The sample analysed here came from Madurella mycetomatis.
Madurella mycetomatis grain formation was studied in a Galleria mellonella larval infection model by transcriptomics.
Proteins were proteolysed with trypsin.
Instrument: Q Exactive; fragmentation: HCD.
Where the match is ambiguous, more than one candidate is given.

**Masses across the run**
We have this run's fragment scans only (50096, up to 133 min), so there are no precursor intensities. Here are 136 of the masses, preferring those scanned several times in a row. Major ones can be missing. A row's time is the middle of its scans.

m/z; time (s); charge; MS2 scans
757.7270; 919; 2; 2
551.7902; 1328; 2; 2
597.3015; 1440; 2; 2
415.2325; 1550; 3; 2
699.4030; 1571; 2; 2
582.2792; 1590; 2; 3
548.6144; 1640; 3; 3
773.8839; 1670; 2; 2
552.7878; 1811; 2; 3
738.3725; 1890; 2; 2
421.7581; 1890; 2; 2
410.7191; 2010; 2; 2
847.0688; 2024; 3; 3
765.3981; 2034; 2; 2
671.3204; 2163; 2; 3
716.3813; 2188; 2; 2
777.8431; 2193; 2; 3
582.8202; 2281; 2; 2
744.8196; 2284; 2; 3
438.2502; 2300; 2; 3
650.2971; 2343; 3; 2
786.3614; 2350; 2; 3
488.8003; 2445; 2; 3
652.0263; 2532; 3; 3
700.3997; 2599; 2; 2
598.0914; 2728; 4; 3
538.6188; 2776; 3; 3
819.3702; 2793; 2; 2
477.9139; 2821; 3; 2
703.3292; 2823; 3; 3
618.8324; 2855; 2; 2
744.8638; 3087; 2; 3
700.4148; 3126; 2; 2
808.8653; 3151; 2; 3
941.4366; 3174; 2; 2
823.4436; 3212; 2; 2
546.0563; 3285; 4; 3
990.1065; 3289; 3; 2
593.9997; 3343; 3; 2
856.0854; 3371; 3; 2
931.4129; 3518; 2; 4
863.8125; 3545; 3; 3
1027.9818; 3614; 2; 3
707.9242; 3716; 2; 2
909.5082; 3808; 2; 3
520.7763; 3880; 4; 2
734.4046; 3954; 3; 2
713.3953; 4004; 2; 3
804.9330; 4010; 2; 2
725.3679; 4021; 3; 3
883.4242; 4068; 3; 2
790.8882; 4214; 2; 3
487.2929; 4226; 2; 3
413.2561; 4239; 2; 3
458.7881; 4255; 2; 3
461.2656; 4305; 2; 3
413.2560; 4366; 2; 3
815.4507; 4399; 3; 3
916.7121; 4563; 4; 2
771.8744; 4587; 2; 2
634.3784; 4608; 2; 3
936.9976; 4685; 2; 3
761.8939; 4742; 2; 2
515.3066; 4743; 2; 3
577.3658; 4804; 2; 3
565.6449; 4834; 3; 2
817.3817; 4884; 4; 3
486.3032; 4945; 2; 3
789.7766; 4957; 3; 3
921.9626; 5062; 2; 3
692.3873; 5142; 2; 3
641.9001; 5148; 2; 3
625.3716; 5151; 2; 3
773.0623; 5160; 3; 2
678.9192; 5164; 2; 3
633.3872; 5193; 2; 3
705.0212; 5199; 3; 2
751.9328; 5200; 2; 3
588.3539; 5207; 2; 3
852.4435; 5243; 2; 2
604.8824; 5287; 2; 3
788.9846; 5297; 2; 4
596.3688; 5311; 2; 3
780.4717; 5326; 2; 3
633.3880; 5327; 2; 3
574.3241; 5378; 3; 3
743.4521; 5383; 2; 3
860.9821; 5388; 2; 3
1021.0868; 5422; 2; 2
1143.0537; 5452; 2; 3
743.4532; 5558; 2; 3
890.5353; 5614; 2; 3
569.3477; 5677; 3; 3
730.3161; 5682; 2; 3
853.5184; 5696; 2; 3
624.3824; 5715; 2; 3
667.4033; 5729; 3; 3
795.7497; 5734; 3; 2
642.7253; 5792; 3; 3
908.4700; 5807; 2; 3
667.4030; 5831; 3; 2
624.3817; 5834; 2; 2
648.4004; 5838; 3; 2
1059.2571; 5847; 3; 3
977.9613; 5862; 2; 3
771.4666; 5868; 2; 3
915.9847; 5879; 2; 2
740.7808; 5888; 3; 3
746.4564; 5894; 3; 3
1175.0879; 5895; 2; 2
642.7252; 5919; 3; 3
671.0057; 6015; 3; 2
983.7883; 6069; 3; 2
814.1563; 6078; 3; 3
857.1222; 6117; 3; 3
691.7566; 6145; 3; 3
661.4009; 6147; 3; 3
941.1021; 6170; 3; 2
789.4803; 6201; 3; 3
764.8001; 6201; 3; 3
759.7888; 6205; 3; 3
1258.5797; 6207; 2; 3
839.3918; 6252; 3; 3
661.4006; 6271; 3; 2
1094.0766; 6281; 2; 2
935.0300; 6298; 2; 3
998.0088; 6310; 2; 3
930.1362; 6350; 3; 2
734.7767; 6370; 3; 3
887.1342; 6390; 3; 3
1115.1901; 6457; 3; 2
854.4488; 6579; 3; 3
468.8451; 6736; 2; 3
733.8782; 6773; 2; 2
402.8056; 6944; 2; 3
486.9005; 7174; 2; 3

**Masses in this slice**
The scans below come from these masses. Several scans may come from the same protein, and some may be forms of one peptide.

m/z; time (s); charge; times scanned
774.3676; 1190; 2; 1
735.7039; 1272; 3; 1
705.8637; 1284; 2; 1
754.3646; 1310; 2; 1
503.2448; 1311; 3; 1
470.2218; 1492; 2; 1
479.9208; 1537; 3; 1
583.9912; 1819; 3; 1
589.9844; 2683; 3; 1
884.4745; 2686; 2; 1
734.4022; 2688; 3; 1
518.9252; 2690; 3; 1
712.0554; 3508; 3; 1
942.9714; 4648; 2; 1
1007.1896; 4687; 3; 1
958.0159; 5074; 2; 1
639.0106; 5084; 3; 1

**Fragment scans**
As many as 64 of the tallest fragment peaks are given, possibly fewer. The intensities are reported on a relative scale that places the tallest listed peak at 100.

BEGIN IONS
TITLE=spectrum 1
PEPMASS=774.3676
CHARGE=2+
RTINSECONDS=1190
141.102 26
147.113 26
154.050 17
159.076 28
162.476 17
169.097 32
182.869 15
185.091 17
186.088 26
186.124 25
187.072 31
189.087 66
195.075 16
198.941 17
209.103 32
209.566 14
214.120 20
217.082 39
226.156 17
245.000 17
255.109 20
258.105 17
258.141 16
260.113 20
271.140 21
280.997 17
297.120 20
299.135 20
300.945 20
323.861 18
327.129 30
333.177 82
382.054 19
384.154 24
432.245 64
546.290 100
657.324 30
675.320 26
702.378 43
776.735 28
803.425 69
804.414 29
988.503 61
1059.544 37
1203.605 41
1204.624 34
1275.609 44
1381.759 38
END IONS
Explained peaks:
147.113  y(1)
159.076  int. SA
186.088  int. QG
186.124  int. VN-28
187.072  int. GE
189.087  a(2)
214.120  int. VN
217.082  b(2)
258.141  y(2)-18
271.140  int. GVN
327.129  b(3)-18
333.177  y(3)
384.154  b(4)-18
432.245  y(4)
546.290  y(5)
657.324  y(14)-18^2
702.378  y(7)
803.425  y(8)
988.503  y(10)
1059.544  y(11)
1203.605  y(13)
Sequence: SEQGSAGQTGVNVGEK (high, 99%)

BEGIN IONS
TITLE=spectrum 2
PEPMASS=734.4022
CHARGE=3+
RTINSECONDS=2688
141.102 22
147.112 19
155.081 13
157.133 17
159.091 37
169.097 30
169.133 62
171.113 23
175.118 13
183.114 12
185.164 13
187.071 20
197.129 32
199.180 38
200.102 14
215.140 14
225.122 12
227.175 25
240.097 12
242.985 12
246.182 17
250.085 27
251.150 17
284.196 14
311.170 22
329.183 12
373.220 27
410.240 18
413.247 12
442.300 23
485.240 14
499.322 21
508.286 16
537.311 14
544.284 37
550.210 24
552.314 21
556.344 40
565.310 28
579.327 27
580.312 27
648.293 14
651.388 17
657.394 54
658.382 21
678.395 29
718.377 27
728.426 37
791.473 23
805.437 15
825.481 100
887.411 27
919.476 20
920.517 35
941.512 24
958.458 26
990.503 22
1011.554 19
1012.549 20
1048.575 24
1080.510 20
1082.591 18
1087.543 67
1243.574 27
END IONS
Explained peaks:
147.112  y(1)
171.113  b(2)
200.102  int. AAG
246.182  y(2)
311.170  b(4)-18
329.183  b(4)
410.240  b(5)-18
413.247  y(9)^2
442.300  y(4)
499.322  y(5)
537.311  a(6)
556.344  y(6)
565.310  b(6)
657.394  y(7)
678.395  b(7)
728.426  y(8)
791.473  b(8)
825.481  y(9)
920.517  b(9)
1011.554  y(11)
1012.549  y(11) iso1
1048.575  b(10)
1082.591  y(12)
Sequence: VAGTVHLLEQAAGEPATGGPVVK (high, 99%)

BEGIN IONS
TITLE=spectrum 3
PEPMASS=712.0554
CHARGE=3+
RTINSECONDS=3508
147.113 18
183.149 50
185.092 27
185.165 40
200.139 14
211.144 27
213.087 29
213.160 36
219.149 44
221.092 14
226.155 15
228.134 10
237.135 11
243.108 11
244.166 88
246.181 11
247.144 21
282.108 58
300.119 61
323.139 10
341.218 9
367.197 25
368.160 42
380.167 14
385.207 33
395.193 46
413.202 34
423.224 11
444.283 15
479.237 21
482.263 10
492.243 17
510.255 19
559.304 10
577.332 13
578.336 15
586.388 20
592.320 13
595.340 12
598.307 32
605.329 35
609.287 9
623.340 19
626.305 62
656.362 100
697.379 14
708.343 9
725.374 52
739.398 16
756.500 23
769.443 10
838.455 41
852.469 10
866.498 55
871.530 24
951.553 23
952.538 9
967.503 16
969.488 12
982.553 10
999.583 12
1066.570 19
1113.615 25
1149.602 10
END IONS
Explained peaks:
147.113  y(1)
219.149  a(2)
226.155  y(2)-18
244.166  y(2)
247.144  b(2)
282.108  int. PDS-18
300.119  int. PDS
380.167  int. NQH
413.202  int. LPDS
423.224  int. PLPD
444.283  y(4)
479.237  int. NQHV
510.255  int. PLPDS
559.304  y(5)
592.320  y(11)^2
598.307  a(5)
623.340  int. PLPDSI
626.305  b(5)
656.362  y(6)
697.379  a(6)
708.343  b(6)-17
725.374  b(6)
769.443  y(7)
838.455  b(7)
866.498  y(8)
1066.570  b(9)
1149.602  b(10)-18
Sequence: VFNQHVLLDTTPLPDSIPK (high, 99%)

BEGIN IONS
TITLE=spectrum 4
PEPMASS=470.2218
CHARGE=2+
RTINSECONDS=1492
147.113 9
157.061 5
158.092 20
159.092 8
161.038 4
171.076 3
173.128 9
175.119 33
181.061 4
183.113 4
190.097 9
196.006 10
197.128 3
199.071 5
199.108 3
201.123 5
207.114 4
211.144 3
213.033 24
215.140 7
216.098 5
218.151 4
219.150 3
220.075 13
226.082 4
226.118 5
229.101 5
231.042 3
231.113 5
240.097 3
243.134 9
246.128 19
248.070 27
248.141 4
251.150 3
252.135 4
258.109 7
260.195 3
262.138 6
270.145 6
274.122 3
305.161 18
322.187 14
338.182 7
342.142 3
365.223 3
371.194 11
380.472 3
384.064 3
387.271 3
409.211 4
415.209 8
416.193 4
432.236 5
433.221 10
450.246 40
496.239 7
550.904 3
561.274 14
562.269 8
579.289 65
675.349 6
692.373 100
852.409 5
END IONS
Explained peaks:
158.092  y(1)-17
175.119  y(1)
215.140  int. LE-28
220.075  a(2)
240.097  int. EQ-18
243.134  int. LE
246.128  int. C[Carbamidomethyl]L-28
248.070  b(2)
258.109  int. EQ
274.122  int. C[Carbamidomethyl]L
305.161  y(2)-17
322.187  y(2)
371.194  int. LEQ
432.236  y(3)-18
433.221  y(3)-17
450.246  y(3)
561.274  y(4)-18
579.289  y(4)
675.349  y(5)-17
692.373  y(5)
852.409  y(6)
Sequence: SC[Carbamidomethyl]LEQFR (high, 99%)

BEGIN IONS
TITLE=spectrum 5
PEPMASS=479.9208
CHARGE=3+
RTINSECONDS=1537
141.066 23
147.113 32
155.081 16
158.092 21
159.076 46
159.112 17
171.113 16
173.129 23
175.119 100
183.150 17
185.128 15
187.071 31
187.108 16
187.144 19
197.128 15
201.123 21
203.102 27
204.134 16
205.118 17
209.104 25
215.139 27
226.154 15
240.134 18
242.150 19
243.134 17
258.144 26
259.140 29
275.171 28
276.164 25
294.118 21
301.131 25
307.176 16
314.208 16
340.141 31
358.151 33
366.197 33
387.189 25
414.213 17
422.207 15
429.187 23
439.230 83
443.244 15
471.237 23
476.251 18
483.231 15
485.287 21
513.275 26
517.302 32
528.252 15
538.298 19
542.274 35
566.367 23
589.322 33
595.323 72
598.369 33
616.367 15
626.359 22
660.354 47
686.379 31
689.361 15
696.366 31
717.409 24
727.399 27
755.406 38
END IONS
Explained peaks:
158.092  y(1)-17
171.113  b(2)
175.119  y(1)
240.134  int. TGV-18
258.144  int. TGV
259.140  y(2)-17
276.164  y(2)
358.151  int. GYH
422.207  y(3)-17
429.187  int. GYHA
439.230  y(3)
443.244  a(4)
471.237  b(4)
538.298  y(4)
542.274  b(5)
595.323  y(5)
696.366  y(6)
Sequence: LGYHAVTTGVYTR (high, 99%)

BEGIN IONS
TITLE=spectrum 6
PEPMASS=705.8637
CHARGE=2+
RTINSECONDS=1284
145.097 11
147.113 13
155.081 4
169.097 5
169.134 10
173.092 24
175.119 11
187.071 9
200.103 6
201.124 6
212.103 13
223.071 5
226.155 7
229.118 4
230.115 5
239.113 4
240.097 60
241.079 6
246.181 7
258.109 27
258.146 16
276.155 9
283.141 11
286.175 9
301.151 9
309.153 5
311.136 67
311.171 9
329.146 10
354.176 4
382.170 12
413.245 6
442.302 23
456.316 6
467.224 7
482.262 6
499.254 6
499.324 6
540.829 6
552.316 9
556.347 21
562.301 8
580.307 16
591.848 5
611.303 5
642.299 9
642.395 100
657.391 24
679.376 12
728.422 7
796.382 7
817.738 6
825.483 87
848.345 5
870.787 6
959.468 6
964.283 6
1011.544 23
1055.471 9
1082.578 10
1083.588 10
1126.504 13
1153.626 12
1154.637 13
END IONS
Relative to scan 2, this peptide measures about 790.47 Da lighter. Shared peaks include scan 2's y(5), y(6), y(7), y(8), y(9), y(9)^2, y(11) and y(12). Shifted by that mass: scan 2's b(10) to 258.109 (b(2) here).
Explained peaks:
145.097  int. AT-28
147.113  y(1)
155.081  int. GP
169.097  int. PA
173.092  int. AT
187.071  int. GE
200.103  int. QA
212.103  int. GGP
230.115  a(2)
240.097  b(2)-18
241.079  b(2)-17
246.181  y(2)
258.109  b(2)
301.151  a(3)
311.136  b(3)-18
311.171  int. GGPV
329.146  b(3)
382.170  b(4)-18
413.245  y(9)^2
442.302  y(4)
499.324  y(5)
556.347  y(6)
657.391  y(7)
728.422  y(8)
825.483  y(9)
1011.544  y(11)
1082.578  y(12)
1083.588  y(12) iso1
1153.626  y(13)
1154.637  y(13) iso1
Sequence: EQAAGEPATGGPVVK (high, 99%)

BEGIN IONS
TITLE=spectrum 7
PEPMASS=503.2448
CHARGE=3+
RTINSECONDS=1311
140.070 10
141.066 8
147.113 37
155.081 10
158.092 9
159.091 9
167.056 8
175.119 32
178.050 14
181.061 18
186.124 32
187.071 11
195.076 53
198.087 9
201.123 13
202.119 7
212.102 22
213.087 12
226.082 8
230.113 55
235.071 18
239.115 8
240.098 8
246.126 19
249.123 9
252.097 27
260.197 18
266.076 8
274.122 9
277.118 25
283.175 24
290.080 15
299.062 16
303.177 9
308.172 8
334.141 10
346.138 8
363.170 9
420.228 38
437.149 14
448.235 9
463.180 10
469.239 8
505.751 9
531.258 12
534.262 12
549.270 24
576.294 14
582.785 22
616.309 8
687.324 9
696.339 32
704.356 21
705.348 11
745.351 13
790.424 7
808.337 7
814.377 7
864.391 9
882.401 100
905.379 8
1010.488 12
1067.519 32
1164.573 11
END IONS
Explained peaks:
147.113  y(1)
155.081  int. PG
186.124  int. GK
187.071  int. GE
202.119  a(2)
212.102  b(2)-18
213.087  b(2)-17
230.113  b(2)
246.126  int. C[Carbamidomethyl]L-28
249.123  int. EF-28
260.197  y(2)
274.122  int. C[Carbamidomethyl]L
277.118  int. EF
283.175  int. PGK
290.080  int. EC[Carbamidomethyl]
334.141  int. GEF
420.228  y(3)
437.149  int. FEC[Carbamidomethyl]
463.180  int. GEFE
469.239  int. PGKGE
505.751  y(8)^2
531.258  y(4)-18
534.262  y(9)^2
549.270  y(4)
582.785  y(10)^2
616.309  int. PGKGEF
696.339  y(5)
864.391  y(7)-18
882.401  y(7)
1010.488  y(8)
1067.519  y(9)
1164.573  y(10)
Sequence: TQNPGKGEFEC[Carbamidomethyl]LK (high, 99%)

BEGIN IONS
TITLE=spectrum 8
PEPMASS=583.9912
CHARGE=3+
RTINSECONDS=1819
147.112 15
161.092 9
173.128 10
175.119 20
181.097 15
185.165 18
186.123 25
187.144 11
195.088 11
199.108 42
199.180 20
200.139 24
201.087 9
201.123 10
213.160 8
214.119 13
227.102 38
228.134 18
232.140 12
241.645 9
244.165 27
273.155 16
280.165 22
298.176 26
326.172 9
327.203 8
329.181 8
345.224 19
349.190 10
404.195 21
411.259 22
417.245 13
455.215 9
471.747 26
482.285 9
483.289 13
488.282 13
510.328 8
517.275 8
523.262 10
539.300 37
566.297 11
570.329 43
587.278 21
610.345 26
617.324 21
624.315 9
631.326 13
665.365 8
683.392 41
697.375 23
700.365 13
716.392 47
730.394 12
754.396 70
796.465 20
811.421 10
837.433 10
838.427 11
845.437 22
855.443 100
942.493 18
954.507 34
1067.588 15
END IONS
Explained peaks:
175.119  y(1)
201.087  b(2)
232.140  y(2)
241.645  y(4)^2
273.155  int. SGK
280.165  int. PTV-18
298.176  int. PTV
327.203  int. KPT
345.224  y(3)
349.190  y(7)^2
411.259  int. PTVL
482.285  y(4)
510.328  int. PTVLV
539.300  y(5)
566.297  b(6)-18
610.345  y(6)
665.365  b(7)-18
697.375  y(7)
754.396  y(8)
837.433  y(9)-18
855.443  y(9)
954.507  y(10)
1067.588  y(11)
Sequence: [Acetyl]-ASGKPTVLVTGSAGHLGR (high, 99%)

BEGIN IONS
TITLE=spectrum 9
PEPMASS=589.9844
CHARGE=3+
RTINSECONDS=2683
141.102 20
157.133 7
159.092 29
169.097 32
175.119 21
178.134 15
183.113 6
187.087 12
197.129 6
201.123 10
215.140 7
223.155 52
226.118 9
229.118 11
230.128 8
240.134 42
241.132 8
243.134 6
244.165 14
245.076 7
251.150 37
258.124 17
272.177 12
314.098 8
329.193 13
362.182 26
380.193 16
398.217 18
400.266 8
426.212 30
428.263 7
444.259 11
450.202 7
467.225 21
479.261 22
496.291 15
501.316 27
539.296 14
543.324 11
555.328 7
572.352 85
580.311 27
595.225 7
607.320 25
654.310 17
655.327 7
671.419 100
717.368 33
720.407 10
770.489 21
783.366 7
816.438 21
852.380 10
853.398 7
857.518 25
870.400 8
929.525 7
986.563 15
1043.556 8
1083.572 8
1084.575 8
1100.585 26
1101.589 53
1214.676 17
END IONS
Explained peaks:
159.092  immonium W
226.118  b(3)
240.134  int. APA
244.165  y(2)
329.193  int. ATR
400.266  y(3)
426.212  int. PAAW
428.263  int. VATR
501.316  y(4)
539.296  int. PAAWI
555.328  y(5)-17
572.352  y(5)
671.419  y(6)
770.489  y(7)
857.518  y(8)
986.563  y(9)
1083.572  y(10)-18
1084.575  y(10)-18 iso1
1101.589  y(10)
1214.676  y(11)
Sequence: GAPAAWIDESVVATRPK (high, 99%)

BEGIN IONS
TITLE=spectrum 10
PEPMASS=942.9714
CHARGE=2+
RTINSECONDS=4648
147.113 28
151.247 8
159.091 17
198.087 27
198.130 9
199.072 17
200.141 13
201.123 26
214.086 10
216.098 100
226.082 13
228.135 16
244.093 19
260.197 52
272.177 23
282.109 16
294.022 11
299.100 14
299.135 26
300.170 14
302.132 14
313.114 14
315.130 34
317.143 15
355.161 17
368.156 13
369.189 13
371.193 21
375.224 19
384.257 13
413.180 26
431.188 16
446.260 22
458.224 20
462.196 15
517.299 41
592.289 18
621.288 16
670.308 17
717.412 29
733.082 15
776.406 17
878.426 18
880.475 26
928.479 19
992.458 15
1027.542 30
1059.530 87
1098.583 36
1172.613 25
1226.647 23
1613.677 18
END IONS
Explained peaks:
147.113  y(1)
198.087  b(2)-18
199.072  b(2)-17
200.141  int. NI-28
201.123  int. SL
216.098  b(2)
228.135  int. NI
244.093  int. DQ
260.197  y(2)
299.135  b(3)-18
315.130  int. DQA
317.143  b(3)
371.193  int. LAAD
375.224  y(3)
413.180  b(4)-18
431.188  b(4)
446.260  y(4)
462.196  int. DQAF
517.299  y(5)
717.412  y(7)
880.475  y(8)
1027.542  y(9)
1098.583  y(10)
1226.647  y(11)
Sequence: TNTNIDQAFYSLAADIK (high, 99%)

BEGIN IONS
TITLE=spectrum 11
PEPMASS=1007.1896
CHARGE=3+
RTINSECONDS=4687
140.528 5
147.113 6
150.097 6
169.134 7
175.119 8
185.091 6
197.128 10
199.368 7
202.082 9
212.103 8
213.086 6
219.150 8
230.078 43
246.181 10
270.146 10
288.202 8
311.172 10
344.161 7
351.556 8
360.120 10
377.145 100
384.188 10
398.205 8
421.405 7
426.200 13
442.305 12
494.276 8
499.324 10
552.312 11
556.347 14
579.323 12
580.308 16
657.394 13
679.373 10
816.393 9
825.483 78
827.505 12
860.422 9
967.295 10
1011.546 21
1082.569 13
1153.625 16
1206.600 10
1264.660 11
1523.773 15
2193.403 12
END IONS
Compared with scan 2, this peptide measures about 818.36 Da heavier. Shared peaks include scan 2's y(1), y(2), y(4), y(5), y(6), y(7), y(9) and y(11).
Explained peaks:
147.113  y(1)
169.134  int. PV-28
197.128  int. PV
202.082  a(2)
212.103  int. GGP
230.078  b(2)
246.181  y(2)
270.146  int. PAT
311.172  int. GGPV
360.120  b(3)-17
377.145  b(3)
384.188  int. PATGG
442.305  y(4)
499.324  y(5)
556.347  y(6)
657.394  y(7)
825.483  y(9)
1011.546  y(11)
1153.625  y(13)
1264.660  y(14)-17
Sequence: NDFVQTNVAGTVHLLEQAAGEPATGGPVVK (fairly high, 90%)

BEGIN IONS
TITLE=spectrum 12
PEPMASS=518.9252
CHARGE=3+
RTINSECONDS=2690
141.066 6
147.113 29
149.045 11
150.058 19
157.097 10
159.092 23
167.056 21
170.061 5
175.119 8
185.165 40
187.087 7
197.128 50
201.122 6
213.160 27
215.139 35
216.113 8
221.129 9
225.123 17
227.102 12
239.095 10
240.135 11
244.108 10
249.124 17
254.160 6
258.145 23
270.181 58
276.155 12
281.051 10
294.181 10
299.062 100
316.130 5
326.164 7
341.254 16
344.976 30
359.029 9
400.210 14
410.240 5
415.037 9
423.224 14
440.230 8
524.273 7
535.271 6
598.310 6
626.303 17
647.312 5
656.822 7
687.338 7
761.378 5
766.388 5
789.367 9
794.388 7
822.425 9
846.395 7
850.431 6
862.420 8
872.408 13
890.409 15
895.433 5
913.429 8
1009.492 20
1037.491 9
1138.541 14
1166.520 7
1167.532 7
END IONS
Explained peaks:
147.113  y(1)
159.092  immonium W
215.139  a(2)
225.123  b(2)-18
258.145  y(2)-18
276.155  y(2)
400.210  int. GWR
423.224  y(3)
524.273  y(4)
535.271  y(8)^2
656.822  y(10)^2
687.338  y(5)
850.431  b(7)-18
913.429  y(7)
Sequence: ELGWRPEYTFEK (high, 99%)

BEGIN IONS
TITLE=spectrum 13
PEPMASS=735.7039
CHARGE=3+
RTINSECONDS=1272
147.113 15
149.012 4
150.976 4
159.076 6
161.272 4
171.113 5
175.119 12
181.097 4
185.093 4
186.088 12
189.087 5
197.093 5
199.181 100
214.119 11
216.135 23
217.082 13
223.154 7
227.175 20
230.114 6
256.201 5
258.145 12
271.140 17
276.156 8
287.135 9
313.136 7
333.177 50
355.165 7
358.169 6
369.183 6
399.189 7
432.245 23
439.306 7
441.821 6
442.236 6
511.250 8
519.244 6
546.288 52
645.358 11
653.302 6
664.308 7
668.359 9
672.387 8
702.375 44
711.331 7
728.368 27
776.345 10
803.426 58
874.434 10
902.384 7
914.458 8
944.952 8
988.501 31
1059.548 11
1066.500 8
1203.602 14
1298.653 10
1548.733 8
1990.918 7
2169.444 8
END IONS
Against scan 1, this peptide measures about 657.37 Da heavier. Recurring here: that scan's y(1), y(3), y(4), y(5), y(7), y(8), y(10) and y(13).
Explained peaks:
147.113  y(1)
159.076  int. SA
186.088  int. QG
189.087  int. TS
199.181  a(2)
214.119  int. VN
216.135  int. SK
217.082  int. DT
227.175  b(2)
230.114  int. QT
258.145  y(2)-18
271.140  int. GVN
276.156  y(2)
287.135  int. GQT
333.177  y(3)
432.245  y(4)
546.288  y(5)
645.358  y(6)
702.375  y(7)
803.426  y(8)
914.458  y(9)-17
988.501  y(10)
1203.602  y(13)
Sequence: IIDTSKSEQGSAGQTGVNVGEK (high, 99%)

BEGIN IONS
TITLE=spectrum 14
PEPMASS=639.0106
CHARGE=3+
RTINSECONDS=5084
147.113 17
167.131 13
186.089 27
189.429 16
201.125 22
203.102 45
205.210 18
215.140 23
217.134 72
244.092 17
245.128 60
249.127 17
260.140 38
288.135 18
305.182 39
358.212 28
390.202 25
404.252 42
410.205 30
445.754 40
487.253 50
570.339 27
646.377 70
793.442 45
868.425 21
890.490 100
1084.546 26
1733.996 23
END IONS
Explained peaks:
147.113  y(1)
186.089  b(2)
201.125  y(2)-17
217.134  int. PF-28
245.128  int. PF
305.182  y(3)
358.212  int. IPF
390.202  int. FLE
404.252  y(4)
410.205  b(4)-17
445.754  y(8)^2
487.253  int. PFLE
646.377  y(6)
793.442  y(7)
890.490  y(8)
Sequence: GQQLADELGIPFLEVSAK (fairly high, 90%)

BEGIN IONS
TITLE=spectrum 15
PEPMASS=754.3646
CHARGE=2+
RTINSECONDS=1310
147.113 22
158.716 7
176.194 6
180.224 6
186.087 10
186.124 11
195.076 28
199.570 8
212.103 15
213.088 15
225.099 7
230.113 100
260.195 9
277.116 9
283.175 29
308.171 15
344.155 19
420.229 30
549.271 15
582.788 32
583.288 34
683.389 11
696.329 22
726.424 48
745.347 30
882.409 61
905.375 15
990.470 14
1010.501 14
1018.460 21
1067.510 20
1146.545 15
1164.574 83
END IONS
Same neutral mass as scan 7, at another charge and at about the same time. The peaks in common include scan 7's y(3), y(4), y(5), y(7), y(8), y(9), y(10) and y(10)^2.
Explained peaks:
147.113  y(1)
186.124  int. GK
212.103  b(2)-18
213.088  b(2)-17
230.113  b(2)
260.195  y(2)
277.116  int. EF
283.175  int. PGK
344.155  b(3)
420.229  y(3)
549.271  y(4)
582.788  y(10)^2
583.288  y(10)^2 iso1
696.329  y(5)
745.347  precursor-18^2
882.409  y(7)
1010.501  y(8)
1067.510  y(9)
1146.545  y(10)-18
1164.574  y(10)
Sequence: TQNPGKGEFEC[Carbamidomethyl]LK (high, 99%)

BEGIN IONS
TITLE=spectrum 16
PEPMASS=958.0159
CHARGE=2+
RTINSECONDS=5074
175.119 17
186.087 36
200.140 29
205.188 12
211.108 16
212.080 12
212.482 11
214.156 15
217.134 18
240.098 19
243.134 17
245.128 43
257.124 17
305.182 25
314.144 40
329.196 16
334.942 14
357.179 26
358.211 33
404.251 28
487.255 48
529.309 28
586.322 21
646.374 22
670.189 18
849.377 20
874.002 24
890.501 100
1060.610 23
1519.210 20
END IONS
The same neutral mass as scan 14, in a different charge state and at about the same time. The peaks in common include that scan's b(2), y(3), y(4), y(6) and y(8).
Explained peaks:
186.087  b(2)
200.140  y(2)-18
305.182  y(3)
314.144  b(3)
358.211  int. IPF
404.251  y(4)
487.255  int. PFLE
586.322  int. PFLEV
646.374  y(6)
890.501  y(8)
1060.610  y(10)
Sequence: GQQLADELGIPFLEVSAK (fairly high, 90%)

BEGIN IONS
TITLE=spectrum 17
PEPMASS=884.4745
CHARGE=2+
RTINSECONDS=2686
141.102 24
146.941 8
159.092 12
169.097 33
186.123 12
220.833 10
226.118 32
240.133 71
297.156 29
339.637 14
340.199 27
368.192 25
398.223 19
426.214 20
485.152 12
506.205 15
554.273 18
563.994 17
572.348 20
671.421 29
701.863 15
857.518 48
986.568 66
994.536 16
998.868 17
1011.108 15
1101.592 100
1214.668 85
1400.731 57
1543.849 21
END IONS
Same neutral mass as scan 9, in a different charge state and at about the same time. Recurring here: that scan's b(3), y(5), y(6), y(8), y(9), y(10) and y(11).
Explained peaks:
141.102  int. AP-28
159.092  immonium W
169.097  int. AP
226.118  b(3)
240.133  int. APA
297.156  b(4)
340.199  a(5)
368.192  b(5)
426.214  int. PAAW
554.273  b(6)
572.348  y(5)
671.421  y(6)
857.518  y(8)
986.568  y(9)
1101.592  y(10)
1214.668  y(11)
1400.731  y(12)
Sequence: GAPAAWIDESVVATRPK (high, 99%)

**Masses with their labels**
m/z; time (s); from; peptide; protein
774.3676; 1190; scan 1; SEQGSAGQTGVNVGEK; Ras-related protein Rab-8A (A0A175VY54)
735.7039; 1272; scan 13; IIDTSKSEQGSAGQTGVNVGEK; Ras-related protein Rab-8A (A0A175VY54)
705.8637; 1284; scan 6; EQAAGEPATGGPVVK; UDP-glucose 4-epimerase (A0A175VYQ1)
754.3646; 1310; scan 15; TQNPGKGEFEC[Carbamidomethyl]LK; NADH dehydrogenase [ubiquinone] 1 alpha subcomplex subunit 8 (A0A175WGZ3)
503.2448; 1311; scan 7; TQNPGKGEFEC[Carbamidomethyl]LK; NADH dehydrogenase [ubiquinone] 1 alpha subcomplex subunit 8 (A0A175WGZ3)
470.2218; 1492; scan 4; SC[Carbamidomethyl]LEQFR; NADH dehydrogenase [ubiquinone] 1 alpha subcomplex subunit 8 (A0A175WGZ3)
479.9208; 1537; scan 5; LGYHAVTTGVYTR; UDP-glucose 4-epimerase (A0A175VYQ1)
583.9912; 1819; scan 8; [Acetyl]-ASGKPTVLVTGSAGHLGR; UDP-glucose 4-epimerase (A0A175VYQ1)
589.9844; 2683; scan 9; GAPAAWIDESVVATRPK; UDP-glucose 4-epimerase (A0A175VYQ1)
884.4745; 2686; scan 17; GAPAAWIDESVVATRPK; UDP-glucose 4-epimerase (A0A175VYQ1)
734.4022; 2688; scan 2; VAGTVHLLEQAAGEPATGGPVVK; UDP-glucose 4-epimerase (A0A175VYQ1)
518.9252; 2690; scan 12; ELGWRPEYTFEK; UDP-glucose 4-epimerase (A0A175VYQ1)
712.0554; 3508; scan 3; VFNQHVLLDTTPLPDSIPK; NADH dehydrogenase [ubiquinone] 1 alpha subcomplex subunit 8 (A0A175WGZ3)
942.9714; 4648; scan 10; TNTNIDQAFYSLAADIK; Ras-related protein Rab-8A (A0A175VY54)
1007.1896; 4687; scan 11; NDFVQTNVAGTVHLLEQAAGEPATGGPVVK; UDP-glucose 4-epimerase (A0A175VYQ1)
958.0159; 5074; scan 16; GQQLADELGIPFLEVSAK; Ras-related protein Rab-8A (A0A175VY54)
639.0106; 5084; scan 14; GQQLADELGIPFLEVSAK; Ras-related protein Rab-8A (A0A175VY54)

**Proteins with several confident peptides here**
- Scans 1, 10, 13, 14 and 16: 4 peptides of Ras-related protein Rab-8A (MMYC01_204816, A0A175VY54). These scans cover residues 139-173 and 176-197 of its 207 residues.
- Scans 2, 5, 6, 8, 9, 11, 12 and 17: 7 peptides of UDP-glucose 4-epimerase (MMYC01_206308, A0A175VYQ1). These scans cover residues 2-19, 84-113, 133-149, 205-216 and 238-250 of its 260 residues.
- Scans 3, 4, 7 and 15: 3 peptides of NADH dehydrogenase [ubiquinone] 1 alpha subcomplex subunit 8 (MMYC01_201291, A0A175WGZ3). These scans cover residues 7-25, 59-71 and 133-139 of its 217 residues.